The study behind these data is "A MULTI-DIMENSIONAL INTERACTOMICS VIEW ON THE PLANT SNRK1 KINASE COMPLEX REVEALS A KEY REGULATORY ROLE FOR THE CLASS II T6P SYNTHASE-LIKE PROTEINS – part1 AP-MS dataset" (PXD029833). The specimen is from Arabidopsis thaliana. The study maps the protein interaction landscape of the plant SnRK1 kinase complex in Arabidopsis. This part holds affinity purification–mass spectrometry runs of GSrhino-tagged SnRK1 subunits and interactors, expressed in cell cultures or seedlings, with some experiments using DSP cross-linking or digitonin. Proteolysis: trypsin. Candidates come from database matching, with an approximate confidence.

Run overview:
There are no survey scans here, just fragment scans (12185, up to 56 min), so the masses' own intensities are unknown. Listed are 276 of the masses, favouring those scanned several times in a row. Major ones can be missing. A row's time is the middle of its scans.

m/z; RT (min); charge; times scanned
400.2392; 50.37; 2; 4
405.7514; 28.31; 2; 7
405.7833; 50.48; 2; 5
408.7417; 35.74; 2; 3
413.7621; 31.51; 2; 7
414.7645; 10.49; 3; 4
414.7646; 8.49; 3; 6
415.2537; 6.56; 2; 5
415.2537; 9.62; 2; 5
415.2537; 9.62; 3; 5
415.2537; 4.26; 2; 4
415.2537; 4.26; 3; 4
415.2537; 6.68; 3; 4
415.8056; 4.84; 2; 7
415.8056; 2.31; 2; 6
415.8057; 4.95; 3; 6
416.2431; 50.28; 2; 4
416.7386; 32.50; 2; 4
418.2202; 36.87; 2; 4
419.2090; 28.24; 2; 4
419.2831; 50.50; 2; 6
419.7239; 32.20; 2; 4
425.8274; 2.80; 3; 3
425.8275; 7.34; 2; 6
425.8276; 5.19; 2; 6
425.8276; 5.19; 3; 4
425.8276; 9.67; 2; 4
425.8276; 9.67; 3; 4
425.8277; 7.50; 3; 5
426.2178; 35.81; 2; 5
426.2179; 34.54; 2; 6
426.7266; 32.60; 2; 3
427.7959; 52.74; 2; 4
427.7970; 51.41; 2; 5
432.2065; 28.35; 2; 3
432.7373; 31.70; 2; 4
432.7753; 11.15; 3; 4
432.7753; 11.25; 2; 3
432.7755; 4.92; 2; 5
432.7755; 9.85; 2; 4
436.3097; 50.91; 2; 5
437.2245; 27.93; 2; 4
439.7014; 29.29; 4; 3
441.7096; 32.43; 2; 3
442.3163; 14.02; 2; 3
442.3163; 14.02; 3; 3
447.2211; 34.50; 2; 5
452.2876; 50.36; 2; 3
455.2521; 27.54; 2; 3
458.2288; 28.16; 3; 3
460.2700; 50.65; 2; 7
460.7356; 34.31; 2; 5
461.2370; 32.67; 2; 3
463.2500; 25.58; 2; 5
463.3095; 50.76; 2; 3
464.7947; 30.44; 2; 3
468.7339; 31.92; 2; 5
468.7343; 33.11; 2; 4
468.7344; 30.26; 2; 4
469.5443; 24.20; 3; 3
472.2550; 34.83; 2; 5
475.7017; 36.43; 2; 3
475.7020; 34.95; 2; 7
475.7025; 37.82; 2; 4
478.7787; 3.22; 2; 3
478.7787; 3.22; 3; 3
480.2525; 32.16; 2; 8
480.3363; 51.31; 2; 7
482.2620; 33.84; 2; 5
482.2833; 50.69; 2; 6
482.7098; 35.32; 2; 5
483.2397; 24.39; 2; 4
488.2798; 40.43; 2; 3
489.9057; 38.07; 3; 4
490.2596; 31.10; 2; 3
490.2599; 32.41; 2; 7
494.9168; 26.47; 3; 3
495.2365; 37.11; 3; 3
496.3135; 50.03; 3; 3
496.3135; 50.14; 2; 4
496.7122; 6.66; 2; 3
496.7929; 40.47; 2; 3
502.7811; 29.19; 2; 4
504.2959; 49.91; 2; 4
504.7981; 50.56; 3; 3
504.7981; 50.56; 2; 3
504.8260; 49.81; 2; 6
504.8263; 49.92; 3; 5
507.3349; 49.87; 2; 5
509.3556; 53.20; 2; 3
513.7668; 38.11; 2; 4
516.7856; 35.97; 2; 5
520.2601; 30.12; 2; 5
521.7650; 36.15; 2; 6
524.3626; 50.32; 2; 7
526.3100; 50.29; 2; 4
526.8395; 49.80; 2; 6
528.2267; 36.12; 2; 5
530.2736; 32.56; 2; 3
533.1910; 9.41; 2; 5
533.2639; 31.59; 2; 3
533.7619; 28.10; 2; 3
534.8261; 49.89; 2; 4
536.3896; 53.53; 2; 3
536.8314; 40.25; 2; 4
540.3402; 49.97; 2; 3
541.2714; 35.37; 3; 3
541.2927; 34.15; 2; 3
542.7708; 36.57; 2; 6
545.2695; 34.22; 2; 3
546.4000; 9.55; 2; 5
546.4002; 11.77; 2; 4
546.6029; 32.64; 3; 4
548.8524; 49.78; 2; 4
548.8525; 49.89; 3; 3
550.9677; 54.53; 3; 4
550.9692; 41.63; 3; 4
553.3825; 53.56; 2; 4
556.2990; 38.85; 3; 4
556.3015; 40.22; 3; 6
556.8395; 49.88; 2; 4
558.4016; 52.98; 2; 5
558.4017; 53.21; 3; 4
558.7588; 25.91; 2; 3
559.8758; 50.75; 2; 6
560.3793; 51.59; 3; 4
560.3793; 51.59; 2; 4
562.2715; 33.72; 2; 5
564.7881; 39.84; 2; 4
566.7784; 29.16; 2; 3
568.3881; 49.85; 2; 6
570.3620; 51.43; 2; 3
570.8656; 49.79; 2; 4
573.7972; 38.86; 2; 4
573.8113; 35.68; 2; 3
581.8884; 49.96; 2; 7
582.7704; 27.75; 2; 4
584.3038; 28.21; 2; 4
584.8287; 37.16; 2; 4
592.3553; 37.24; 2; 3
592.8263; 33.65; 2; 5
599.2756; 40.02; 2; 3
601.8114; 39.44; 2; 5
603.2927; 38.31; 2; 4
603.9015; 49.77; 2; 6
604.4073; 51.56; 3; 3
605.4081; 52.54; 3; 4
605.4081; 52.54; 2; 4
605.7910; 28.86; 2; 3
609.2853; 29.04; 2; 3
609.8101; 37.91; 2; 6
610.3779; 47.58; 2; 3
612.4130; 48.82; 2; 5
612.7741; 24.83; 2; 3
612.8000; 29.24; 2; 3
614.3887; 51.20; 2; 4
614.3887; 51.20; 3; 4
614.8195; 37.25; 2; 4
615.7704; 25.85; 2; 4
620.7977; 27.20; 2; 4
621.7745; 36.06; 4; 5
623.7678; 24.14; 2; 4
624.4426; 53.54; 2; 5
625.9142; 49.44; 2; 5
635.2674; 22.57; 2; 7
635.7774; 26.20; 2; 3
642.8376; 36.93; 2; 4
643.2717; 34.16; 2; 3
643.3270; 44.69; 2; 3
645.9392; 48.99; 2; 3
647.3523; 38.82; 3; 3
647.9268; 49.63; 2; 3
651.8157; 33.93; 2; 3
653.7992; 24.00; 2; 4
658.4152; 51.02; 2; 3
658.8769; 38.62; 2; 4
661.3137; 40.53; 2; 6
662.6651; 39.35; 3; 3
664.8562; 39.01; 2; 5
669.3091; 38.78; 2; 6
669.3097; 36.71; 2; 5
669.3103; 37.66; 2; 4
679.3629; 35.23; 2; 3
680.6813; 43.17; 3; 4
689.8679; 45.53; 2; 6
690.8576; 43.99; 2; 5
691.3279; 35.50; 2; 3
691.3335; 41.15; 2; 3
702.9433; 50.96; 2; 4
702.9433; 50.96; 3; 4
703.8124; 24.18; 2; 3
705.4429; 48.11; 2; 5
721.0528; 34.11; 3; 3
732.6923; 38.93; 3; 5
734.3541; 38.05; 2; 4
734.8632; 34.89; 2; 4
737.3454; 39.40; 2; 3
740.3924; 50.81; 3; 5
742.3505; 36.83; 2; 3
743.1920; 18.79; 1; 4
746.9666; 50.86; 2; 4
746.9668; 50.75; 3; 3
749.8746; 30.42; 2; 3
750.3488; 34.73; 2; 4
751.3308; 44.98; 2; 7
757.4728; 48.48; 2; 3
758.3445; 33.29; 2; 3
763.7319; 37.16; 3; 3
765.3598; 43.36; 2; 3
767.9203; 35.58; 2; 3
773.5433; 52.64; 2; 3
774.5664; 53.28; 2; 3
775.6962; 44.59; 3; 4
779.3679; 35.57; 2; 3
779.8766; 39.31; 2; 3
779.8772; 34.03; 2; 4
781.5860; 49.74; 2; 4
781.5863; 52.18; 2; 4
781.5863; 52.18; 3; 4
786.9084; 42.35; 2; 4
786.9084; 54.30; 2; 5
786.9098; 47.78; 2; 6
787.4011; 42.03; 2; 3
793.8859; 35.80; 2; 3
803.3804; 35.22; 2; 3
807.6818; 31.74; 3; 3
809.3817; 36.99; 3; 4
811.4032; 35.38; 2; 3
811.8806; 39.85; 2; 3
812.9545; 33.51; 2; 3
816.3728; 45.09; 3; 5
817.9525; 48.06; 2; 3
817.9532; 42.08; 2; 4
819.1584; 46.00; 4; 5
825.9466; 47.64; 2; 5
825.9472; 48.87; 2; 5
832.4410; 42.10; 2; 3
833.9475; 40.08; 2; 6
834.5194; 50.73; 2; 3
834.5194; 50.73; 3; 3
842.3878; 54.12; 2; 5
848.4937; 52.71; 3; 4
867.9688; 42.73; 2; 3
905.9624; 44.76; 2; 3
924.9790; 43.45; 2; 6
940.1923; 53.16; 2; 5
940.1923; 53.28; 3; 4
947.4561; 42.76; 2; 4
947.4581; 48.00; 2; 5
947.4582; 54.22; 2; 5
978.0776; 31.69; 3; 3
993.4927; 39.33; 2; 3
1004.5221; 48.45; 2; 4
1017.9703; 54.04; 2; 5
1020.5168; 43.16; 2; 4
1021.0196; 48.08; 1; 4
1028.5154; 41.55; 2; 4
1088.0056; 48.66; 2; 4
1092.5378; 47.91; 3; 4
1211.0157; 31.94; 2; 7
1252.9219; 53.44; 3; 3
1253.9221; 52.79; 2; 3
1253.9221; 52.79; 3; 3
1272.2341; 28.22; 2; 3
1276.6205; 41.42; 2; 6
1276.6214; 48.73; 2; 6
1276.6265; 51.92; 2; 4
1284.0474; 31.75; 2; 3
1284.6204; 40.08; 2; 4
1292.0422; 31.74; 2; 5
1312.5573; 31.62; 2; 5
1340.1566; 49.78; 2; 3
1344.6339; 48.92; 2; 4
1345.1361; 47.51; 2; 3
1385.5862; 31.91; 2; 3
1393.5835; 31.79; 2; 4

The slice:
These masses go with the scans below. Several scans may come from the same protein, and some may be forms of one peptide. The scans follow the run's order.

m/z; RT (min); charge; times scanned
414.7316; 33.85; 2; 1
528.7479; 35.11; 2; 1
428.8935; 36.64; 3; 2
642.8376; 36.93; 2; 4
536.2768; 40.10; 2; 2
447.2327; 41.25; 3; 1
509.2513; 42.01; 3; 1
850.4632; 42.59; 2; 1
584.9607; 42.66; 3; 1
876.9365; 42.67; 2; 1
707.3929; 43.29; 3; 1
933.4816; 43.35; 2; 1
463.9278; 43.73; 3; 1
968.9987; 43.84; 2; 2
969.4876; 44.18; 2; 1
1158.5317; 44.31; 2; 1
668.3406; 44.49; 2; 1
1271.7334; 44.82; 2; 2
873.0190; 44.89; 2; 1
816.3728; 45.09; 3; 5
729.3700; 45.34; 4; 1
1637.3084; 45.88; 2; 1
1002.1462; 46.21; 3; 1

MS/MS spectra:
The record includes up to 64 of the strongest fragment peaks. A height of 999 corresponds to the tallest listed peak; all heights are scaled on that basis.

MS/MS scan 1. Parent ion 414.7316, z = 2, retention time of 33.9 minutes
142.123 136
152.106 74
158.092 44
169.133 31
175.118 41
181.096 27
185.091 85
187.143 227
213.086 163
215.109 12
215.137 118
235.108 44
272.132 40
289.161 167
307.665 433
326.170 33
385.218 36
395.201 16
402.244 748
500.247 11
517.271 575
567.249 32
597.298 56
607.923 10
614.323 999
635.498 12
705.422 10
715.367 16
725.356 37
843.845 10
Top hit: LTPDLGGR
ID confidence: 99%
Source protein: Alpha,alpha-trehalose-phosphate synthase [UDP-forming] 5 (TPS5, O23617)
Annotated peaks: 614.323: y6, 402.244: y4, 517.271: y5, 307.665: y6++, 187.143: a2, 289.161: y3, 213.086: int. PD, 215.137: b2, 185.091: int. PD-CO, 597.298: y6-NH3, 158.092: y1-NH3, 175.118: y1, 272.132: y3-NH3, 385.218: y4-NH3, 326.170: int. PDL, 715.367: y7, 500.247: y5-NH3

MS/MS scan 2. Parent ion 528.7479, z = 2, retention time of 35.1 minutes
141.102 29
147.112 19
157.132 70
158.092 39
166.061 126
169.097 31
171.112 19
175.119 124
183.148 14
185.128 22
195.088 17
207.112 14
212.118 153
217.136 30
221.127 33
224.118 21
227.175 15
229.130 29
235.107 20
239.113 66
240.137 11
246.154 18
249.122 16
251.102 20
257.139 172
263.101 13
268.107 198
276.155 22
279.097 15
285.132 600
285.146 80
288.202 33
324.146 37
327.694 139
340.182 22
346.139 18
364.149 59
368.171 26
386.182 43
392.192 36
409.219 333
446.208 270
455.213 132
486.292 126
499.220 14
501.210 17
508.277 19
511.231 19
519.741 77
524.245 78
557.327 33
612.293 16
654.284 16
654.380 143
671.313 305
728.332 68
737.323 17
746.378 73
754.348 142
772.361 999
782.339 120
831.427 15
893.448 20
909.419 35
Top hit: FHTFDYAR
ID confidence: 99%
Source protein: Alpha,alpha-trehalose-phosphate synthase [UDP-forming] 5 (TPS5, O23617) (or a close relative)
Annotated peaks: 772.361: y6, 285.132: b2, 409.219: y3, 671.313: y5, 446.208: y7-H2O++, 257.139: a2, 754.348: y6-H2O, 455.213: y7++, 175.119: y1, 524.245: y4, 519.741: prec-H2O++, 239.113: int. HT, 364.149: int. TFD, 386.182: b3, 158.092: y1-NH3, 392.192: y3-NH3, 909.419: y7, 221.127: int. TF-CO, 229.130: y2-NH3, 368.171: b3-H2O, 251.102: int. DY-CO, 235.107: int. YA, 346.139: int. TFD-H2O, 246.154: y2, 501.210: int. HTFD, 249.122: int. TF, 654.284: y5-NH3, 279.097: int. DY, 207.112: int. YA-CO, 263.101: int. FD

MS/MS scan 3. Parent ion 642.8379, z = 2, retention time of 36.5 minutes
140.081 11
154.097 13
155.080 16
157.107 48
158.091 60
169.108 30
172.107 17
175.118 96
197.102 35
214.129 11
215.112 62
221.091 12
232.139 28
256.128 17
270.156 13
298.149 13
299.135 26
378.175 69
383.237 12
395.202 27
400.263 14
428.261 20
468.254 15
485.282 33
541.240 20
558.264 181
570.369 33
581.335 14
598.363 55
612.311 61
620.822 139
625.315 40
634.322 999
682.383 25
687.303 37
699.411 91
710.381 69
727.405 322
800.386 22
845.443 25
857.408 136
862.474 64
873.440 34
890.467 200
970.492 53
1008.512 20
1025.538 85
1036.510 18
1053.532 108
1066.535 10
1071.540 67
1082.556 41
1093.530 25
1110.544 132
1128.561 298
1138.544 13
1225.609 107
Top hit: RGTIGLEYYGR
ID confidence: 99%
Source protein: Alpha,alpha-trehalose-phosphate synthase [UDP-forming] 5 (TPS5, O23617)
Annotated peaks: 634.322: prec-NH3++, 727.405: b7, 1128.561: y10, 890.467: b8, 558.264: y4, 857.408: y7, 1110.544: b10, 1053.532: b9, 175.118: y1, 699.411: a7, 1025.538: a9, 378.175: y3-NH3, 710.381: b7-NH3, 1071.540: y9, 862.474: a8, 215.112: y2-NH3, 158.091: y1-NH3, 598.363: b6, 970.492: y8, 157.107: y1-H2O, 1082.556: a10, 687.303: y5, 197.102: b2-NH3, 873.440: b8-NH3, 485.282: b5, 570.369: a6, 232.139: y2, 395.202: y3, 1093.530: b10-NH3, 800.386: y6, 541.240: y4-NH3, 428.261: b4, 1036.510: b9-NH3, 468.254: b5-NH3, 581.335: b6-NH3, 400.263: a4, 298.149: b3-NH3, 221.091: int. YG, 214.129: b2

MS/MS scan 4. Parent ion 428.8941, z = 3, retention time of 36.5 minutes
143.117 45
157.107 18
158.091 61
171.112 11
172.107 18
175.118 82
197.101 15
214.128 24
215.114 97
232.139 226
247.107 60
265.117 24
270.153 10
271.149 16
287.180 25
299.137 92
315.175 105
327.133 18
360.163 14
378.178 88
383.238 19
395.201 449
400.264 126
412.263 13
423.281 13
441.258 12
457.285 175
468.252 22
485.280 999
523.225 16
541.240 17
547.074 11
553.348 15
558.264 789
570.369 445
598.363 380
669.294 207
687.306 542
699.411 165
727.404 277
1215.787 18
Same neutral mass as scan 3, in a different charge state and at about the same time. Recurring here: scan 3's b5, b6, b7, y1, y2, y3, y4 and y5.
Top hit: RGTIGLEYYGR
ID confidence: 99%
Source protein: Alpha,alpha-trehalose-phosphate synthase [UDP-forming] 5 (TPS5, O23617)
Annotated peaks: 485.280: b5, 558.264: y4, 687.306: y5, 395.201: y3, 570.369: a6, 598.363: b6, 727.404: b7, 232.139: y2, 669.294: y5-H2O, 457.285: a5, 699.411: a7, 315.175: b3, 215.114: y2-NH3, 299.137: int. YY-CO, 378.178: y3-NH3, 175.118: y1, 158.091: b3++, 143.117: int. IG-CO, 287.180: a3, 214.128: b2, 468.252: b5-NH3, 327.133: int. YY, 157.107: y1-H2O, 541.240: y4-NH3, 197.101: b2-NH3, 171.112: int. IG

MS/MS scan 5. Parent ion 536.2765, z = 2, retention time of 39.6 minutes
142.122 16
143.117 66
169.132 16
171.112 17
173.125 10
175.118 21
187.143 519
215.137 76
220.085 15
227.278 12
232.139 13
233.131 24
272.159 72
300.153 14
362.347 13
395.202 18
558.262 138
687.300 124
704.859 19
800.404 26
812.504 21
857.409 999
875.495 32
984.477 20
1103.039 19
Relative to scan 4, the neutral mass is about 213.12 Da lighter. Recurring here: scan 4's y1, y2, y3, y4 and y5. Moved by the same mass: scan 4's b5 to 272.159 (b3 here).
Top hit: TIGLEYYGR
ID confidence: 99%
Source protein: Alpha,alpha-trehalose-phosphate synthase [UDP-forming] 5 (TPS5, O23617)
Annotated peaks: 857.409: y7, 187.143: a2, 558.262: y4, 687.300: y5, 215.137: b2, 272.159: b3, 143.117: int. IG-CO, 175.118: y1, 395.202: y3, 171.112: int. IG, 300.153: int. GLE, 232.139: y2

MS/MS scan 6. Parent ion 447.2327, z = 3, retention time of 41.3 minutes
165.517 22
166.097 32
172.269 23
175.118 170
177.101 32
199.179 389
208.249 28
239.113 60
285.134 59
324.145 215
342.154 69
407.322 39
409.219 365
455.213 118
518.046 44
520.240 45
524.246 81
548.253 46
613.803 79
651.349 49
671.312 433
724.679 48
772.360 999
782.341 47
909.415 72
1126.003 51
Compared with scan 2, this peptide measures about 283.20 Da heavier. The peaks in common include scan 2's y1, y3, y4, y5, y6, y7 and y7++.
Top hit: LIGFHTFDYAR
ID confidence: 99%
Source protein: Alpha,alpha-trehalose-phosphate synthase [UDP-forming] 5 (TPS5, O23617) (or a close relative)
Annotated peaks: 772.360: y6, 671.312: y5, 199.179: a2, 409.219: y3, 175.118: y1, 455.213: y7++, 524.246: y4, 613.803: y10++, 909.415: y7, 342.154: int. GFH, 239.113: int. HT, 285.134: int. FH, 548.253: y9-H2O++, 520.240: y8-NH3++

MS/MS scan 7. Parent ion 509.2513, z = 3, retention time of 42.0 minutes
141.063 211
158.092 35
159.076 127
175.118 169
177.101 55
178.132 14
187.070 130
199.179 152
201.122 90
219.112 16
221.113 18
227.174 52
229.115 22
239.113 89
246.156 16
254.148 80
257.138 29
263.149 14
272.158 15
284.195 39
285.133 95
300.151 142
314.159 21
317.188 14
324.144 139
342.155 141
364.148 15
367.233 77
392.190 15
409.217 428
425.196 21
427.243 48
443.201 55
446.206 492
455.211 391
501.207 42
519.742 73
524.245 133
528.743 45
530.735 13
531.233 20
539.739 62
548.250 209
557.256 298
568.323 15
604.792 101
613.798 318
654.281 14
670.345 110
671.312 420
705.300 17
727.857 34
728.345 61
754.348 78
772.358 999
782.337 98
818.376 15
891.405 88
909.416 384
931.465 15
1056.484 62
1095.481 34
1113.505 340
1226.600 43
Against scan 6, this peptide measures about 186.06 Da heavier. Shared peaks include scan 6's y1, y3, y4, y5, y6, y7, y7++ and y10++.
Top hit: ADLIGFHTFDYAR
ID confidence: 99%
Source protein: Alpha,alpha-trehalose-phosphate synthase [UDP-forming] 5 (TPS5, O23617)
Annotated peaks: 772.358: y6, 446.206: y7-H2O++, 409.217: y3, 671.312: y5, 455.211: y7++, 909.416: y7, 1113.505: y9, 613.798: y10++, 557.256: y9++, 548.250: y9-H2O++, 175.118: y1, 199.179: int. LI-CO, 300.151: b3, 342.155: int. GFH, 524.245: y4, 187.070: b2, 159.076: a2, 670.345: y11++, 604.792: y10-H2O++, 285.133: int. FH, 239.113: int. HT, 891.405: y7-H2O, 754.348: y6-H2O, 519.742: y8-H2O++, 1056.484: y8, 443.201: int. GFHT, 227.174: int. LI, 528.743: y8++, 1226.600: y10, 501.207: int. HTFD, 284.195: int. LIG, 158.092: y1-NH3, 727.857: y12++, 257.138: int. FH-CO, 246.156: y2, 392.190: y3-NH3, 364.148: int. TFD, 272.158: a3, 654.281: y5-NH3

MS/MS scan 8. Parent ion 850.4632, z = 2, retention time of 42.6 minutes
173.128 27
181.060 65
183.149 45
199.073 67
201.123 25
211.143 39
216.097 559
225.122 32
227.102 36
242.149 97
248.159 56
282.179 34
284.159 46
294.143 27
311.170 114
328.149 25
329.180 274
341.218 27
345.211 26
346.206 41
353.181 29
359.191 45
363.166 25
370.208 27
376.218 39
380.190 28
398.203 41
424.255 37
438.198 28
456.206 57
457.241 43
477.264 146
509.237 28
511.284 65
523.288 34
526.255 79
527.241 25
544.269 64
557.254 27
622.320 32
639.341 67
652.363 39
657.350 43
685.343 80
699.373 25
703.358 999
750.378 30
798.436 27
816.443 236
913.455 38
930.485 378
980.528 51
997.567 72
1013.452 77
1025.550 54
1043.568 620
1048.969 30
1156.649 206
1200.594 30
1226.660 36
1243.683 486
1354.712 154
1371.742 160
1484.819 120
Top hit: SQLQSILNLPETQTK
ID confidence: 99%
Source protein: Alpha,alpha-trehalose-phosphate synthase [UDP-forming] 5 (TPS5, O23617)
Annotated peaks: 703.358: y6, 1043.568: y9, 216.097: b2, 1243.683: y11, 930.485: y8, 329.180: b3, 816.443: y7, 1156.649: y10, 1371.742: y12, 1354.712: y12-NH3, 477.264: y4, 1484.819: y13, 311.170: b3-H2O, 242.149: int. QL, 685.343: y6-H2O, 526.255: b5-H2O, 997.567: b9, 199.073: b2-NH3, 639.341: b6-H2O, 544.269: b5, 456.206: int. PETQ, 248.159: y2, 1025.550: y9-H2O, 980.528: b9-NH3, 359.191: y3-NH3, 183.149: int. LP-CO, 457.241: b4, 657.350: b6, 211.143: int. LP, 376.218: y3, 913.455: y8-NH3, 1226.660: y11-NH3, 227.102: int. PE, 341.218: int. ILN, 370.208: int. QLQ, 557.254: int. PETQT, 173.128: int. SI-CO, 798.436: y7-H2O, 328.149: int. PET, 201.123: int. SI, 527.241: b5-NH3

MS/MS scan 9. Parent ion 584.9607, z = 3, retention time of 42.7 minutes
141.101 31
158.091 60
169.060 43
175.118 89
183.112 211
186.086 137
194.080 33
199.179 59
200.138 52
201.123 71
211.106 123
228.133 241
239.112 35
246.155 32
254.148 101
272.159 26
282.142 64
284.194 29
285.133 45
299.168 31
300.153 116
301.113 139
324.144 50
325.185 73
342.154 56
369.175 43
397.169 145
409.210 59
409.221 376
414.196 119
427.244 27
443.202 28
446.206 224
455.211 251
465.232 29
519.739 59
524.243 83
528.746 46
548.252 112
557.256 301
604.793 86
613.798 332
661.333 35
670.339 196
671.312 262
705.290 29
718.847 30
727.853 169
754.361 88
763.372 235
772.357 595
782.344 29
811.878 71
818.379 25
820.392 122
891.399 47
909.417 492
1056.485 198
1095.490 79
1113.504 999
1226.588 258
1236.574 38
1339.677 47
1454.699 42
Relative to scan 7, the neutral mass is about 227.13 Da heavier. The peaks in common include that scan's y8, y8++, y9, y9++, y10, y10++, y11++ and y12++. Shifted by that mass: that scan's b2 to 414.196 (b4 here).
Top hit: LNADLIGFHTFDYAR
ID confidence: 99%
Source protein: Alpha,alpha-trehalose-phosphate synthase [UDP-forming] 5 (TPS5, O23617)
Annotated peaks: 1113.504: y9, 772.357: y6, 909.417: y7, 409.221: y3, 613.798: y10++, 557.256: y9++, 671.312: y5, 1226.588: y10, 455.211: y7++, 228.133: b2, 763.372: y13++, 446.206: y7-H2O++, 1056.485: y8, 670.339: y11++, 727.853: y12++, 397.169: b4-NH3, 301.113: int. NAD, 186.086: int. NA, 211.106: b2-NH3, 820.392: y14++, 414.196: b4, 300.153: int. ADL, 548.252: y9-H2O++, 175.118: y1, 754.361: b13++, 604.793: y10-H2O++, 524.243: y4, 1095.490: y9-H2O, 811.878: y14-NH3++, 282.142: b3-NH3, 158.091: y1-NH3, 519.739: y8-H2O++, 342.154: int. GFH, 200.138: a2, 1339.677: y11, 891.399: y7-H2O, 528.746: y8++, 285.133: int. FH, 1454.699: y12, 661.333: y11-H2O++, 239.112: int. HT, 246.155: y2, 299.168: b3, 718.847: y12-H2O++, 284.194: int. LIG, 443.202: int. GFHT

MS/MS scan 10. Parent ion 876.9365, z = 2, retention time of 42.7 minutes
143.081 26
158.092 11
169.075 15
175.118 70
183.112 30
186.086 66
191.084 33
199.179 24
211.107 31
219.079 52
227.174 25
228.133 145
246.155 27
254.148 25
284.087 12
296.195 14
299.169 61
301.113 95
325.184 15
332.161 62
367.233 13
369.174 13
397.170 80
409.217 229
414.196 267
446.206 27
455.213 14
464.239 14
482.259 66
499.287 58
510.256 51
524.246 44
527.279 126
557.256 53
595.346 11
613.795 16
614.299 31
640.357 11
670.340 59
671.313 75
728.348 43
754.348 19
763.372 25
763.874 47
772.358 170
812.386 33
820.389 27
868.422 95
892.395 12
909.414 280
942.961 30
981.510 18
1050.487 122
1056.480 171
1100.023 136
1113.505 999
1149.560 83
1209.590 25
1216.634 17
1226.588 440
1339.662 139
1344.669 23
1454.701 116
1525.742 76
The same neutral mass as scan 9, in a different charge state and at about the same time. Recurring here: that scan's y9++, y10, y10++, y11, y11++, y12, y13++ and y14++.
Top hit: LNADLIGFHTFDYAR
ID confidence: 99%
Source protein: Alpha,alpha-trehalose-phosphate synthase [UDP-forming] 5 (TPS5, O23617)
Annotated peaks: 1113.505: y9, 1226.588: y10, 909.414: y7, 414.196: b4, 409.217: y3, 1056.480: y8, 772.358: y6, 228.133: b2, 1339.662: y11, 527.279: b5, 1454.701: y12, 301.113: int. NAD, 868.422: prec-NH3++, 397.170: b4-NH3, 1525.742: y13, 671.313: y5, 175.118: y1, 186.086: int. NA, 482.259: b9-H2O++, 299.169: b3, 670.340: y11++, 499.287: a5, 557.256: y9++, 510.256: b5-NH3, 524.246: y4, 211.107: b2-NH3, 820.389: y14++, 446.206: y7-H2O++, 246.155: y2, 227.174: int. LI, 763.372: y13++, 199.179: int. LI-CO, 1344.669: b12, 754.348: y6-H2O, 981.510: b9, 613.795: y10++, 455.213: y7++, 892.395: y7-NH3, 640.357: b6, 158.092: y1-NH3

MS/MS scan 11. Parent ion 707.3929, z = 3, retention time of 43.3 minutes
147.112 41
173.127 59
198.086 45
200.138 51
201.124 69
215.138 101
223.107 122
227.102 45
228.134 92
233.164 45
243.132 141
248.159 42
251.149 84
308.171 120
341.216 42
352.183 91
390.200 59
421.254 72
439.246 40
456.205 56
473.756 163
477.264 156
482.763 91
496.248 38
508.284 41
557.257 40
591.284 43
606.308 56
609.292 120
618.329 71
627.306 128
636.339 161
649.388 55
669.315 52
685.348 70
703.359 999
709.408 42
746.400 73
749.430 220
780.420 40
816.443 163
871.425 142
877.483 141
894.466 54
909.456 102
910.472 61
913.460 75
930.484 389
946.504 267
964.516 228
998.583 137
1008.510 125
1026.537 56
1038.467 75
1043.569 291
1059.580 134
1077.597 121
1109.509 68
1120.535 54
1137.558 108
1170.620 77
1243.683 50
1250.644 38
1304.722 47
Against scan 8, the neutral mass is about 420.25 Da heavier. Shared peaks include that scan's y2, y4, y6, y7, y8, y9 and y11. Shifted by that mass: scan 8's b2 to 636.339 (b6 here), b3 to 749.430 (b7 here), b4 to 877.483 (b8 here), b5 to 964.516 (b9 here), b6 to 1077.597 (b10 here).
Top hit: GIHISQLQSILNLPETQTK
ID confidence: 99%
Source protein: Alpha,alpha-trehalose-phosphate synthase [UDP-forming] 5 (TPS5, O23617)
Annotated peaks: 703.359: y6, 930.484: y8, 1043.569: y9, 946.504: b9-H2O, 964.516: b9, 749.430: b7, 816.443: y7, 473.756: b9-H2O++, 636.339: b6, 477.264: y4, 877.483: b8, 1059.580: b10-H2O, 1077.597: b10, 308.171: b3, 228.134: int. LN, 482.763: b9++, 352.183: y6++, 251.149: int. IH, 913.460: y8-NH3, 421.254: b4, 618.329: b6-H2O, 685.348: y6-H2O, 201.124: int. IS, 173.127: int. IS-CO, 606.308: y5, 1026.537: y9-NH3, 456.205: int. PETQ, 200.138: int. LN-CO, 1243.683: y11, 1304.722: b12, 227.102: int. PE, 341.216: int. ILN, 709.408: b13++, 248.159: y2, 508.284: b5, 147.112: y1, 439.246: b8++, 557.257: int. PETQT

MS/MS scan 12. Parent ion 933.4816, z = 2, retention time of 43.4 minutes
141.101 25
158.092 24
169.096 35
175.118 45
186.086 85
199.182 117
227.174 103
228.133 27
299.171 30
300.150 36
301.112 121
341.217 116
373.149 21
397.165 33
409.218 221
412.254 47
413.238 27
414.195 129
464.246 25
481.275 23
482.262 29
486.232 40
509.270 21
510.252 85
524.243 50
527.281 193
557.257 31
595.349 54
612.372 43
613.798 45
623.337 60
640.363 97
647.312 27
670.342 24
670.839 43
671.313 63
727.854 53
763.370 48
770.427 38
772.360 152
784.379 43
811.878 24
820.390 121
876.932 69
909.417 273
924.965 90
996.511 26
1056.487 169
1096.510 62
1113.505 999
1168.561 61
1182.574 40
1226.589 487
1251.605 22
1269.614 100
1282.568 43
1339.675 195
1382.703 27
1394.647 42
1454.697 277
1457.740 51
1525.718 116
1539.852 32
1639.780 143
Compared with scan 9, this peptide measures about 113.09 Da heavier. Recurring here: that scan's y10, y10++, y11, y11++, y12, y12++, y13++ and y14++. Moved by the same mass: scan 9's b2 to 341.217 (b3 here), b3 to 412.254 (b4 here), b4 to 527.281 (b5 here).
Top hit: LLNADLIGFHTFDYAR
ID confidence: 99%
Source protein: Alpha,alpha-trehalose-phosphate synthase [UDP-forming] 5 (TPS5, O23617)
Annotated peaks: 1113.505: y9, 1226.589: y10, 1454.697: y12, 909.417: y7, 409.218: y3, 1339.675: y11, 527.281: b5, 1056.487: y8, 772.360: y6, 1639.780: y14, 414.195: int. LNAD, 301.112: int. NAD, 820.390: y14++, 199.182: a2, 341.217: b3, 227.174: b2, 640.363: b6, 924.965: prec-NH3++, 510.252: b5-NH3, 186.086: int. NA, 876.932: y15++, 671.313: y5, 623.337: b6-NH3, 727.854: y12++, 1457.740: b13, 524.243: y4, 763.370: y13++, 412.254: b4, 613.798: y10++, 175.118: y1, 612.372: a6, 557.257: y9++, 299.171: int. LNA, 228.133: int. LN, 413.238: int. ADLI, 670.342: y11++, 811.878: y14-NH3++, 158.092: y1-NH3, 509.270: b5-H2O

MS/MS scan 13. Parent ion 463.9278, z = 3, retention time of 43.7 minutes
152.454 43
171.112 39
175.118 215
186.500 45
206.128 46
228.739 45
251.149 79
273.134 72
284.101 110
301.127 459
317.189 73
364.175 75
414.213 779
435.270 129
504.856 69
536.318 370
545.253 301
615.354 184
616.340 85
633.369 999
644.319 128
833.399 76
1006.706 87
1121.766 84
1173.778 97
Top hit: YHLMVLPTFLR
ID confidence: 99%
Source protein: Alpha,alpha-trehalose-phosphate synthase [UDP-forming] 5 (TPS5, O23617) (or a close relative)
Annotated peaks: 633.369: y5, 414.213: b3, 301.127: b2, 536.318: y4, 545.253: b4, 175.118: y1, 615.354: y5-H2O, 435.270: y3, 644.319: b5, 616.340: y5-NH3, 251.149: int. HL, 317.189: y5++

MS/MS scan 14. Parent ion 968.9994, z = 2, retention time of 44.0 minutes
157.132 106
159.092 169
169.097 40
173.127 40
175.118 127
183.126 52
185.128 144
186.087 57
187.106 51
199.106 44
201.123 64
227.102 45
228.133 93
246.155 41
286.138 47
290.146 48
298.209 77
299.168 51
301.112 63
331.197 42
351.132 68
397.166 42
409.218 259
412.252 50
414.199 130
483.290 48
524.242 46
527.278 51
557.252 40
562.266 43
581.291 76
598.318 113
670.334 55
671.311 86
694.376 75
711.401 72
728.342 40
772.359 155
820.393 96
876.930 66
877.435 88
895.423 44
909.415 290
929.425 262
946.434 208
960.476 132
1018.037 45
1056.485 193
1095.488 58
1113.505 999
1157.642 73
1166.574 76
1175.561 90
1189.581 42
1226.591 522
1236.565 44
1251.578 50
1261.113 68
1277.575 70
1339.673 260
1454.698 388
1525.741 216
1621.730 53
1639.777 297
Relative to scan 12, this peptide measures about 71.04 Da heavier. The peaks in common include scan 12's y9++, y10, y11, y11++, y12, y14, y14++ and y15++. Shifted by that mass: scan 12's b2 to 298.209 (b3 here), b3 to 412.252 (b4 here), b4 to 483.290 (b5 here), b5 to 598.318 (b6 here), b6 to 711.401 (b7 here).
Top hit: ALLNADLIGFHTFDYAR
ID confidence: 99%
Source protein: Alpha,alpha-trehalose-phosphate synthase [UDP-forming] 5 (TPS5, O23617)
Annotated peaks: 1113.505: y9, 1226.591: y10, 1454.698: y12, 1639.777: y14, 909.415: y7, 1339.673: y11, 409.218: y3, 1525.741: y13, 1056.485: y8, 772.359: y6, 185.128: b2, 960.476: prec-NH3++, 414.199: int. LNAD, 175.118: y1, 598.318: b6, 157.132: a2, 820.393: y14++, 228.133: int. LN, 877.435: y15++ M+1, 671.311: y5, 298.209: b3, 581.291: b6-NH3, 694.376: b7-NH3, 711.401: b7, 876.930: y15++, 301.112: int. NAD, 1095.488: y9-H2O, 186.087: int. NA, 670.334: y11++, 299.168: int. LNA, 412.252: b4, 483.290: b5, 524.242: y4, 246.155: y2, 557.252: y9++

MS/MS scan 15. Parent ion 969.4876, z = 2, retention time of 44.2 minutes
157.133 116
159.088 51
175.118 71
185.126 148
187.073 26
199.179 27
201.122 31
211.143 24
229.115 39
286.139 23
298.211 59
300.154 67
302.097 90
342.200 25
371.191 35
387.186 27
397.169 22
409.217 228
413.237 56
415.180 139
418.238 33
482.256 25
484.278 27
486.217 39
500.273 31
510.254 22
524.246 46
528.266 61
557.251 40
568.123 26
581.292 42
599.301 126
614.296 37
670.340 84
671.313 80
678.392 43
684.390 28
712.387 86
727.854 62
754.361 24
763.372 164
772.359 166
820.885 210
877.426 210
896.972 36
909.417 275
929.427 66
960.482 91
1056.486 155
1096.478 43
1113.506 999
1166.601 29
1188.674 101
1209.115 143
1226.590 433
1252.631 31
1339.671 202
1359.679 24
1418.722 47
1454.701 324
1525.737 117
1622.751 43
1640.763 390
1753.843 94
Relative to scan 14, this peptide measures about 0.98 Da heavier. The peaks in common include scan 14's y8, y9, y9++, y10, y11, y11++, y12 and y13. Moved by the same mass: that scan's b4 to 413.237, b5 to 484.278, b6 to 599.301, b7 to 712.387, y14 to 1640.763.
Top hit: ALLN(deam)ADLIGFHTFDYAR
ID confidence: 99%
Source protein: Alpha,alpha-trehalose-phosphate synthase [UDP-forming] 5 (TPS5, O23617)
Annotated peaks: 1113.506: y9, 1226.590: y10, 1640.763: y14, 1454.701: y12, 909.417: y7, 409.217: y3, 820.885: y14++, 877.426: y15++, 1339.671: y11, 772.359: y6, 763.372: y13++, 1056.486: y8, 185.126: b2, 415.180: int. LN(deam)AD, 599.301: b6, 1525.737: y13, 157.133: a2, 1753.843: y15, 960.482: prec-H2O++, 302.097: int. N(deam)AD, 712.387: b7, 670.340: y11++, 671.313: y5, 175.118: y1, 300.154: int. LN(deam)A, 727.854: y12++, 298.211: b3, 413.237: b4, 524.246: y4, 1622.751: y14-H2O, 1096.478: y9-NH3, 581.292: b6-H2O, 557.251: y9++, 229.115: int. LN(deam), 201.122: int. LN(deam)-CO, 684.390: a7, 484.278: b5, 342.200: int. LLN(deam)

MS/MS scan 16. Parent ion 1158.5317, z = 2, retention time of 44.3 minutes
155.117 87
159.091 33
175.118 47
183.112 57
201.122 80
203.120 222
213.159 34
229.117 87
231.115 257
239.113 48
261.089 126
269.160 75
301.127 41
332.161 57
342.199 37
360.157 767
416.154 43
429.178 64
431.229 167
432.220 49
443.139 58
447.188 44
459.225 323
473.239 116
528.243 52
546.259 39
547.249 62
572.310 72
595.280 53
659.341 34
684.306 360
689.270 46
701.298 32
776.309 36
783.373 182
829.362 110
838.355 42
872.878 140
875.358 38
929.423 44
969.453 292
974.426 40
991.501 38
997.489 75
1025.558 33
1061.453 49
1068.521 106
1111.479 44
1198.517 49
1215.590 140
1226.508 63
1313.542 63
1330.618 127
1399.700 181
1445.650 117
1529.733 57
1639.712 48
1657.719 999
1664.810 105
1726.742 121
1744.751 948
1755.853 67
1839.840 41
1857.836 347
Top hit: VMEVISPDDDFVWVHDYHL
ID confidence: 99%
Source protein: Alpha,alpha-trehalose-phosphate synthase [UDP-forming] 5 (TPS5, O23617)
Annotated peaks: 1657.719: y13, 1744.751: y14, 360.157: b3, 684.306: y5, 1857.836: y15, 459.225: b4, 969.453: y7, 231.115: b2, 203.120: a2, 783.373: y6, 431.229: a4, 1215.590: y9, 872.878: y14++, 1330.618: y10, 261.089: int. ME, 1726.742: y14-H2O, 1445.650: y11, 473.239: int. MEVI, 829.362: y13++, 1068.521: y8, 229.117: int. EV, 201.122: int. IS, 269.160: y2, 572.310: b5, 547.249: y4, 443.139: int. PDDD, 183.112: int. IS-H2O, 332.161: a3, 432.220: y3, 1639.712: y13-H2O, 689.270: int. PDDDFV, 929.423: y15++, 416.154: int. HDY, 301.127: int. YH, 1839.840: y15-H2O, 342.199: int. EVI, 213.159: int. VI, 659.341: b6, 159.091: immonium W

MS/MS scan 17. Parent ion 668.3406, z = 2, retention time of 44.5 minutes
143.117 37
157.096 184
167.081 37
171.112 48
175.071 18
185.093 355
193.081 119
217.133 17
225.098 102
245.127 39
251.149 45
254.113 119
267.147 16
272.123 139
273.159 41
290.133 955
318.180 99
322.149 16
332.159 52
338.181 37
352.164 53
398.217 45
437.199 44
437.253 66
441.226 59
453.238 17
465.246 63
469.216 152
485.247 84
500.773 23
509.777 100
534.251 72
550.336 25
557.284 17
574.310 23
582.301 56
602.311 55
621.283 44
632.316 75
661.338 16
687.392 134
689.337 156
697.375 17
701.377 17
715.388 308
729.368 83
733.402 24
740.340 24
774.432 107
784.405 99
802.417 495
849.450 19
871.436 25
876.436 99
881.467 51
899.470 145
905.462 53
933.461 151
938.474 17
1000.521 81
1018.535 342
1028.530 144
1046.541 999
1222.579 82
Top hit: LGFFLHSPFPSS
ID confidence: 99%
Source protein: Alpha,alpha-trehalose-phosphate synthase [UDP-forming] 5 (TPS5, O23617) (or a close relative)
Annotated peaks: 1046.541: b9, 290.133: y3, 802.417: b7, 185.093: int. SP, 715.388: b6, 157.096: int. SP-CO, 469.216: int. HSPF, 899.470: b8, 1028.530: b9-H2O, 272.123: y3-H2O, 687.392: a6, 193.081: y2, 225.098: int. HS, 784.405: b7-H2O, 318.180: b3, 485.247: int. FLHS, 1222.579: y11, 534.251: y5, 437.253: a4, 465.246: b4, 352.164: int. GFF, 332.159: int. SPF, 881.467: b8-H2O, 171.112: b2, 398.217: int. FLH, 251.149: int. LH, 437.199: y4, 621.283: y6, 245.127: int. PF, 143.117: a2, 167.081: int. SP-H2O, 338.181: int. LHS, 175.071: y2-H2O, 217.133: int. PF-CO, 697.375: b6-H2O, 322.149: int. HSP

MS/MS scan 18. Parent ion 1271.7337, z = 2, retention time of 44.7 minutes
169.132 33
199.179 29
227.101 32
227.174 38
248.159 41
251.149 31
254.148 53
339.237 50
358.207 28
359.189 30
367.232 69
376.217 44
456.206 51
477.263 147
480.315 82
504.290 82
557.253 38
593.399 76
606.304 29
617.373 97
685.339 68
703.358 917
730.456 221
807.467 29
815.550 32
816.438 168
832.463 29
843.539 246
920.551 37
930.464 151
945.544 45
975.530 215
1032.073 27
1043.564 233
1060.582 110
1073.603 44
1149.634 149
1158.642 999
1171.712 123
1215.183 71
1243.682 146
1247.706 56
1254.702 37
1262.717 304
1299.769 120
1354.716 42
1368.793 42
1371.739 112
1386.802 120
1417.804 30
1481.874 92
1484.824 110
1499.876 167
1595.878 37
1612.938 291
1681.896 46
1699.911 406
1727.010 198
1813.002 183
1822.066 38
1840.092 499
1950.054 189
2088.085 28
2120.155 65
Compared with scan 11, the neutral mass is about 422.30 Da heavier. Recurring here: that scan's y2, y4, y5, y6, y7, y9 and y11. Shifted by that mass: that scan's b3 to 730.456 (b7 here), b4 to 843.539 (b8 here), b7 to 1171.712 (b11 here), b8 to 1299.769 (b12 here), b9 to 1386.802 (b13 here).
Top hit: ILPVGIHISQLQSILNLPETQTK
ID confidence: 99%
Source protein: Alpha,alpha-trehalose-phosphate synthase [UDP-forming] 5 (TPS5, O23617)
Annotated peaks: 1158.642: y21++, 703.358: y6, 1840.092: b17, 1699.911: y15, 1262.717: prec-H2O++, 843.539: b8, 1043.564: y9, 730.456: b7, 975.530: y17++, 1727.010: b16, 1950.054: y17, 1813.002: y16, 816.438: y7, 1499.876: b14, 1149.634: y21-H2O++, 477.263: y4, 1243.682: y11, 1171.712: b11, 1386.802: b13, 1299.769: b12, 1371.739: y12, 1060.582: y19++, 1484.824: y13, 617.373: int. PVGIHI, 1481.874: b14-H2O, 480.315: b5, 504.290: int. PVGIH, 593.399: b6, 1215.183: y22++, 367.232: int. LPVG, 2120.155: y19, 254.148: int. PVG, 456.206: int. PETQ, 1681.896: y15-H2O, 376.217: y3, 1368.793: b13-H2O, 1354.716: y12-NH3, 248.159: y2, 557.253: int. PETQT, 227.174: b2, 920.551: b17++, 227.101: int. PE, 815.550: a8, 251.149: int. IH, 359.189: y3-NH3, 606.304: y5, 199.179: a2, 358.207: y3-H2O, 1032.073: y18++

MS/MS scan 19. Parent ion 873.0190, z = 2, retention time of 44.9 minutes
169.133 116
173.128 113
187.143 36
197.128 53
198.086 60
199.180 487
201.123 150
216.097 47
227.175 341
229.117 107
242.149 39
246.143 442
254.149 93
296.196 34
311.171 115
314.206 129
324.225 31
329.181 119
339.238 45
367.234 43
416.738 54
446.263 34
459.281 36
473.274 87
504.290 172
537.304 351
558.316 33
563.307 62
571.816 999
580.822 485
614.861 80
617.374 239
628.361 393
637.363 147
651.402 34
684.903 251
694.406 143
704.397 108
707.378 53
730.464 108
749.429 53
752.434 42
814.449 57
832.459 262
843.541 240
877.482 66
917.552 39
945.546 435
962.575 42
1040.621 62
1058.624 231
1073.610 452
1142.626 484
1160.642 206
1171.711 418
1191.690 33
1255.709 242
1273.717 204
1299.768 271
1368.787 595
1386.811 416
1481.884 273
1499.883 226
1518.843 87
Compared with scan 18, the neutral mass is about 797.43 Da lighter. The peaks in common include that scan's b2, b7, b8, b11, b12, b13 and b14. Moved by the same mass: that scan's y11 to 446.263 (y4 here).
Top hit: ILPVGIHISQLQSILN
ID confidence: 98%
Source protein: Alpha,alpha-trehalose-phosphate synthase [UDP-forming] 5 (TPS5, O23617)
Annotated peaks: 1368.787: b13-H2O, 199.180: a2, 246.143: y2, 1171.711: b11, 1386.811: b13, 227.175: b2, 1481.884: b14-H2O, 1299.768: b12, 684.903: b13-H2O++, 843.541: b8, 617.374: int. PVGIHI, 1058.624: b10, 1499.883: b14, 504.290: int. PVGIH, 314.206: int. SIL, 329.181: int. ISQ, 311.171: int. ISQ-H2O, 730.464: b7, 229.117: y2-NH3, 254.149: int. PVG, 1518.843: y14, 1040.621: b10-H2O, 367.234: int. LPVG, 296.196: int. SIL-H2O, 446.263: y4, 324.225: b3

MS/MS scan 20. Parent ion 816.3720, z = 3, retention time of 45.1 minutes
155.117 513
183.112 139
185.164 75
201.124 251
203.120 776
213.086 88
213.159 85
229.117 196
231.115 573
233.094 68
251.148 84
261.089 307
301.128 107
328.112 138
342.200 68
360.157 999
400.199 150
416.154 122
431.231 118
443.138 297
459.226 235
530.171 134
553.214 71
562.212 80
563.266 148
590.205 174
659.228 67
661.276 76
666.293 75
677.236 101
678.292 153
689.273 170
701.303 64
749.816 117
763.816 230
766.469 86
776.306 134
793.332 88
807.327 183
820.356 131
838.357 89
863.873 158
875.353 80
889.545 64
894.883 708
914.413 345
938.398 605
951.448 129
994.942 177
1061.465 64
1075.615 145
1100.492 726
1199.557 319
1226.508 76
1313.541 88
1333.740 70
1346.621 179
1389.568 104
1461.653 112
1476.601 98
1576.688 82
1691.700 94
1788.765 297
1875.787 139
Compared with scan 16, the neutral mass is about 131.05 Da heavier. The peaks in common include that scan's b2, b3 and b4. Shifted by that mass: that scan's y2 to 400.199 (y3 here), y3 to 563.266 (y4 here), y4 to 678.292 (y5 here), y6 to 914.413 (y7 here), y7 to 1100.492 (y8 here).
Top hit: VMEVISPDDDFVWVHDYHLM
ID confidence: 99%
Source protein: Alpha,alpha-trehalose-phosphate synthase [UDP-forming] 5 (TPS5, O23617)
Annotated peaks: 360.157: b3, 203.120: a2, 1100.492: y8, 894.883: y14++, 938.398: y15++, 231.115: b2, 914.413: y7, 1199.557: y9, 261.089: int. ME, 1788.765: y14, 443.138: int. PDDD, 201.124: int. IS, 459.226: b4, 229.117: int. EV, 1346.621: y10, 994.942: y16++, 590.205: int. PDDDF, 689.273: int. PDDDFV, 678.292: y5, 400.199: y3, 563.266: y4, 183.112: int. IS-H2O, 1875.787: y15, 328.112: int. PDD, 416.154: int. HDY, 431.231: a4, 1461.653: y11, 301.128: int. YH, 1691.700: y13, 213.086: int. PD, 213.159: int. VI, 251.148: int. HL, 1576.688: y12, 185.164: int. VI-CO, 553.214: int. HDYH, 233.094: int. ME-CO, 342.200: int. EVI

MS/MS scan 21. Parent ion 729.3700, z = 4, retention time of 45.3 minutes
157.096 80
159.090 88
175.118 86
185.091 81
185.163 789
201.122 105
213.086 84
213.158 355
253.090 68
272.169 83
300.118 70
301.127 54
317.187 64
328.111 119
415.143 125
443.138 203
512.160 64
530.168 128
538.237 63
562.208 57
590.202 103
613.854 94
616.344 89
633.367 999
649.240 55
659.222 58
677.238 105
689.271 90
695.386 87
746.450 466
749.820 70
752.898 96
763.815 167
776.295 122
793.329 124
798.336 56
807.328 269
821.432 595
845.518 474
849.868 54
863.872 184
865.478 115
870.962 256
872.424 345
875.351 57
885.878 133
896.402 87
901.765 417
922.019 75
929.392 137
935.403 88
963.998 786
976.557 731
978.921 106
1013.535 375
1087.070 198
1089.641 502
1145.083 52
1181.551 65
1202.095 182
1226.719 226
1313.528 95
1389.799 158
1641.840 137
Against scan 13, the neutral mass is about 1524.69 Da heavier. Recurring here: that scan's y1, y5 and y5++.
Top hit: VISPDDDFVWVHDYHLMVLPTFLR
ID confidence: 99%
Source protein: Alpha,alpha-trehalose-phosphate synthase [UDP-forming] 5 (TPS5, O23617)
Annotated peaks: 633.367: y5, 185.163: a2, 963.998: y15++, 976.557: y8, 821.432: y13++, 1089.641: y9, 845.518: y7, 746.450: y6, 1013.535: y16++, 213.158: b2, 872.424: y21+++, 870.962: y14++, 443.138: int. PDDD, 1087.070: y17++, 1202.095: y19++, 1641.840: y13, 415.143: int. SPDD, 328.111: int. PDD, 201.122: int. IS, 590.202: int. PDDDF, 752.898: y12++, 613.854: y10++, 689.271: int. PDDDFV, 616.344: y5-NH3, 159.090: immonium W, 695.386: y11++, 175.118: y1, 213.086: int. PD, 185.091: int. SP, 157.096: int. SP-CO, 300.118: int. SPD, 253.090: int. HD, 317.187: y5++, 538.237: int. WVHD, 301.127: int. YH

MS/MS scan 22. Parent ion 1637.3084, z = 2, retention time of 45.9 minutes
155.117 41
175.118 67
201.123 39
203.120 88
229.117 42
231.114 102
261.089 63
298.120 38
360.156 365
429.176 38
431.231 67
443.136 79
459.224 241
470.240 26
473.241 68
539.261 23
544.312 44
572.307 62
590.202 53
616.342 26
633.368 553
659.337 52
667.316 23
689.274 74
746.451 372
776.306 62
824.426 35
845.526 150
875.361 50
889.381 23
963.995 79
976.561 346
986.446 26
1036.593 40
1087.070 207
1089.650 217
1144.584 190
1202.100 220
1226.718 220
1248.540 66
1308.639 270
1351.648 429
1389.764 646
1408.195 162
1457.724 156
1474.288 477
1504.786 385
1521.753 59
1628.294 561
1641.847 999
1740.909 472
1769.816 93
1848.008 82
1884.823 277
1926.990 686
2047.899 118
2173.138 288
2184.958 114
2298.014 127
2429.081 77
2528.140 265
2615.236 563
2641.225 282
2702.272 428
Against scan 21, the neutral mass is about 359.15 Da heavier. The peaks in common include that scan's y6, y7, y8, y9, y13, y15++, y17++ and y19++. Moved by the same mass: that scan's b2 to 572.307 (b5 here).
Top hit: VMEVISPDDDFVWVHDYHLMVLPTFLR
ID confidence: 99%
Source protein: Alpha,alpha-trehalose-phosphate synthase [UDP-forming] 5 (TPS5, O23617)
Annotated peaks: 1641.847: y13, 1926.990: y15, 1389.764: y11, 2615.236: y21, 1628.294: prec-H2O++, 633.368: y5, 1740.909: y14, 1351.648: y22++, 2702.272: y22, 1504.786: y12, 746.451: y6, 360.156: b3, 976.561: y8, 2173.138: y17, 2641.225: b22, 1884.823: b16, 2528.140: b21, 459.224: b4, 1226.718: y10, 1202.100: y19++, 1089.650: y9, 1087.070: y17++, 1144.584: y18++, 1408.195: y23++, 1457.724: y24++, 845.526: y7, 2298.014: b19, 2047.899: b17, 2184.958: b18, 231.114: b2, 1769.816: b15, 203.120: a2, 443.136: int. PDDD, 963.995: y15++, 2429.081: b20, 689.274: int. PDDDFV, 473.241: int. MEVI, 431.231: a4, 175.118: y1, 1248.540: b11, 261.089: int. ME, 572.307: b5, 590.202: int. PDDDF, 659.337: b6, 544.312: a5, 229.117: int. EV, 201.123: int. IS, 616.342: y5-NH3, 986.446: b9

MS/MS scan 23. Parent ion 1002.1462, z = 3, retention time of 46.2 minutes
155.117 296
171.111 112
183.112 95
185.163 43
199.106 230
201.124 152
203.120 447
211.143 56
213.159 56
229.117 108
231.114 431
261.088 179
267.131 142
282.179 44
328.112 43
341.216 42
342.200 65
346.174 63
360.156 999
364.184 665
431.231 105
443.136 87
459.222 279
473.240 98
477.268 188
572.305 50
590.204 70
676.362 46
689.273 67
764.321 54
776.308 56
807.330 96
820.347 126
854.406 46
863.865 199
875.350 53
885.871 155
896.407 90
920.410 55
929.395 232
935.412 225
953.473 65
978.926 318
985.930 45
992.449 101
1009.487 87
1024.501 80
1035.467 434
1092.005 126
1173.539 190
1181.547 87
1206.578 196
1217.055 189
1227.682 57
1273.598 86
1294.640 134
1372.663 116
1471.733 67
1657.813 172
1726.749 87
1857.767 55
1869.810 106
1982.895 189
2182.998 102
Against scan 22, this peptide measures about 269.19 Da lighter. Recurring here: scan 22's b2, b3, b4 and b5. Shifted by that mass: that scan's y5 to 364.184 (y3 here), y6 to 477.268 (y4 here), y13 to 1372.663 (y11 here), y14 to 1471.733 (y12 here), y15 to 1657.813 (y13 here).
Top hit: VMEVISPDDDFVWVHDYHLMVLPTF
ID confidence: 90%
Source protein: Alpha,alpha-trehalose-phosphate synthase [UDP-forming] 5 (TPS5, O23617)
Annotated peaks: 360.156: b3, 364.184: y3, 203.120: a2, 231.114: b2, 459.222: b4, 199.106: int. PT, 1173.539: y19++, 1217.055: y20++, 477.268: y4, 261.088: int. ME, 1657.813: y13, 201.124: int. IS, 267.131: y2, 1372.663: y11, 171.111: int. PT-CO, 229.117: int. EV, 431.231: a4, 473.240: int. MEVI, 183.112: int. IS-H2O, 443.136: int. PDDD, 1273.598: y21++, 590.204: int. PDDDF, 1471.733: y12, 689.273: int. PDDDFV, 342.200: int. EVI, 346.174: y3-H2O, 213.159: int. VI, 211.143: int. LP, 572.305: b5, 185.163: int. VI-CO, 328.112: int. PDD

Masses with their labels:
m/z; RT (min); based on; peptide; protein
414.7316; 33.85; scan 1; LTPDLGGR; TPS5
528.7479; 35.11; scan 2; FHTFDYAR; TPS5 (or a close relative)
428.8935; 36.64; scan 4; RGTIGLEYYGR; TPS5
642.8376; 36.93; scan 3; RGTIGLEYYGR; TPS5
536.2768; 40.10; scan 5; TIGLEYYGR; TPS5
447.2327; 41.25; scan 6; LIGFHTFDYAR; TPS5 (or a close relative)
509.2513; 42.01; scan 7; ADLIGFHTFDYAR; TPS5
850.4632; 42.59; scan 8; SQLQSILNLPETQTK; TPS5
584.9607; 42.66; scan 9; LNADLIGFHTFDYAR; TPS5
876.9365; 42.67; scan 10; LNADLIGFHTFDYAR; TPS5
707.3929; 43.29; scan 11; GIHISQLQSILNLPETQTK; TPS5
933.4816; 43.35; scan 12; LLNADLIGFHTFDYAR; TPS5
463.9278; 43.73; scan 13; YHLMVLPTFLR; TPS5 (or a close relative)
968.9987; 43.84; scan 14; ALLNADLIGFHTFDYAR; TPS5
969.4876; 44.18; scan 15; ALLN(deam)ADLIGFHTFDYAR; TPS5
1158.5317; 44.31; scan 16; VMEVISPDDDFVWVHDYHL; TPS5
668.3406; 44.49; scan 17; LGFFLHSPFPSS; TPS5 (or a close relative)
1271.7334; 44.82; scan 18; ILPVGIHISQLQSILNLPETQTK; TPS5
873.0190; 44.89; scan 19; ILPVGIHISQLQSILN; TPS5
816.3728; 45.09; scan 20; VMEVISPDDDFVWVHDYHLM; TPS5
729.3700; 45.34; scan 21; VISPDDDFVWVHDYHLMVLPTFLR; TPS5
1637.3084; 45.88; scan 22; VMEVISPDDDFVWVHDYHLMVLPTFLR; TPS5
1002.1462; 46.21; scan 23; VMEVISPDDDFVWVHDYHLMVLPTF; TPS5

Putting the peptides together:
- Scans 1, 2, 3, 4, 5, 6, 7, 8, 9, 10, 11, 12, 13, 14, 15, 16, 17, 18, 19, 20, 21, 22 and 23: 20 peptides of Alpha,alpha-trehalose-phosphate synthase [UDP-forming] 5 (TPS5, O23617). These scans cover residues 164-171, 191-217, 225-236, 251-267, 285-295 and 301-323 of its 862 residues. 4 of the peptides could also come from a close relative.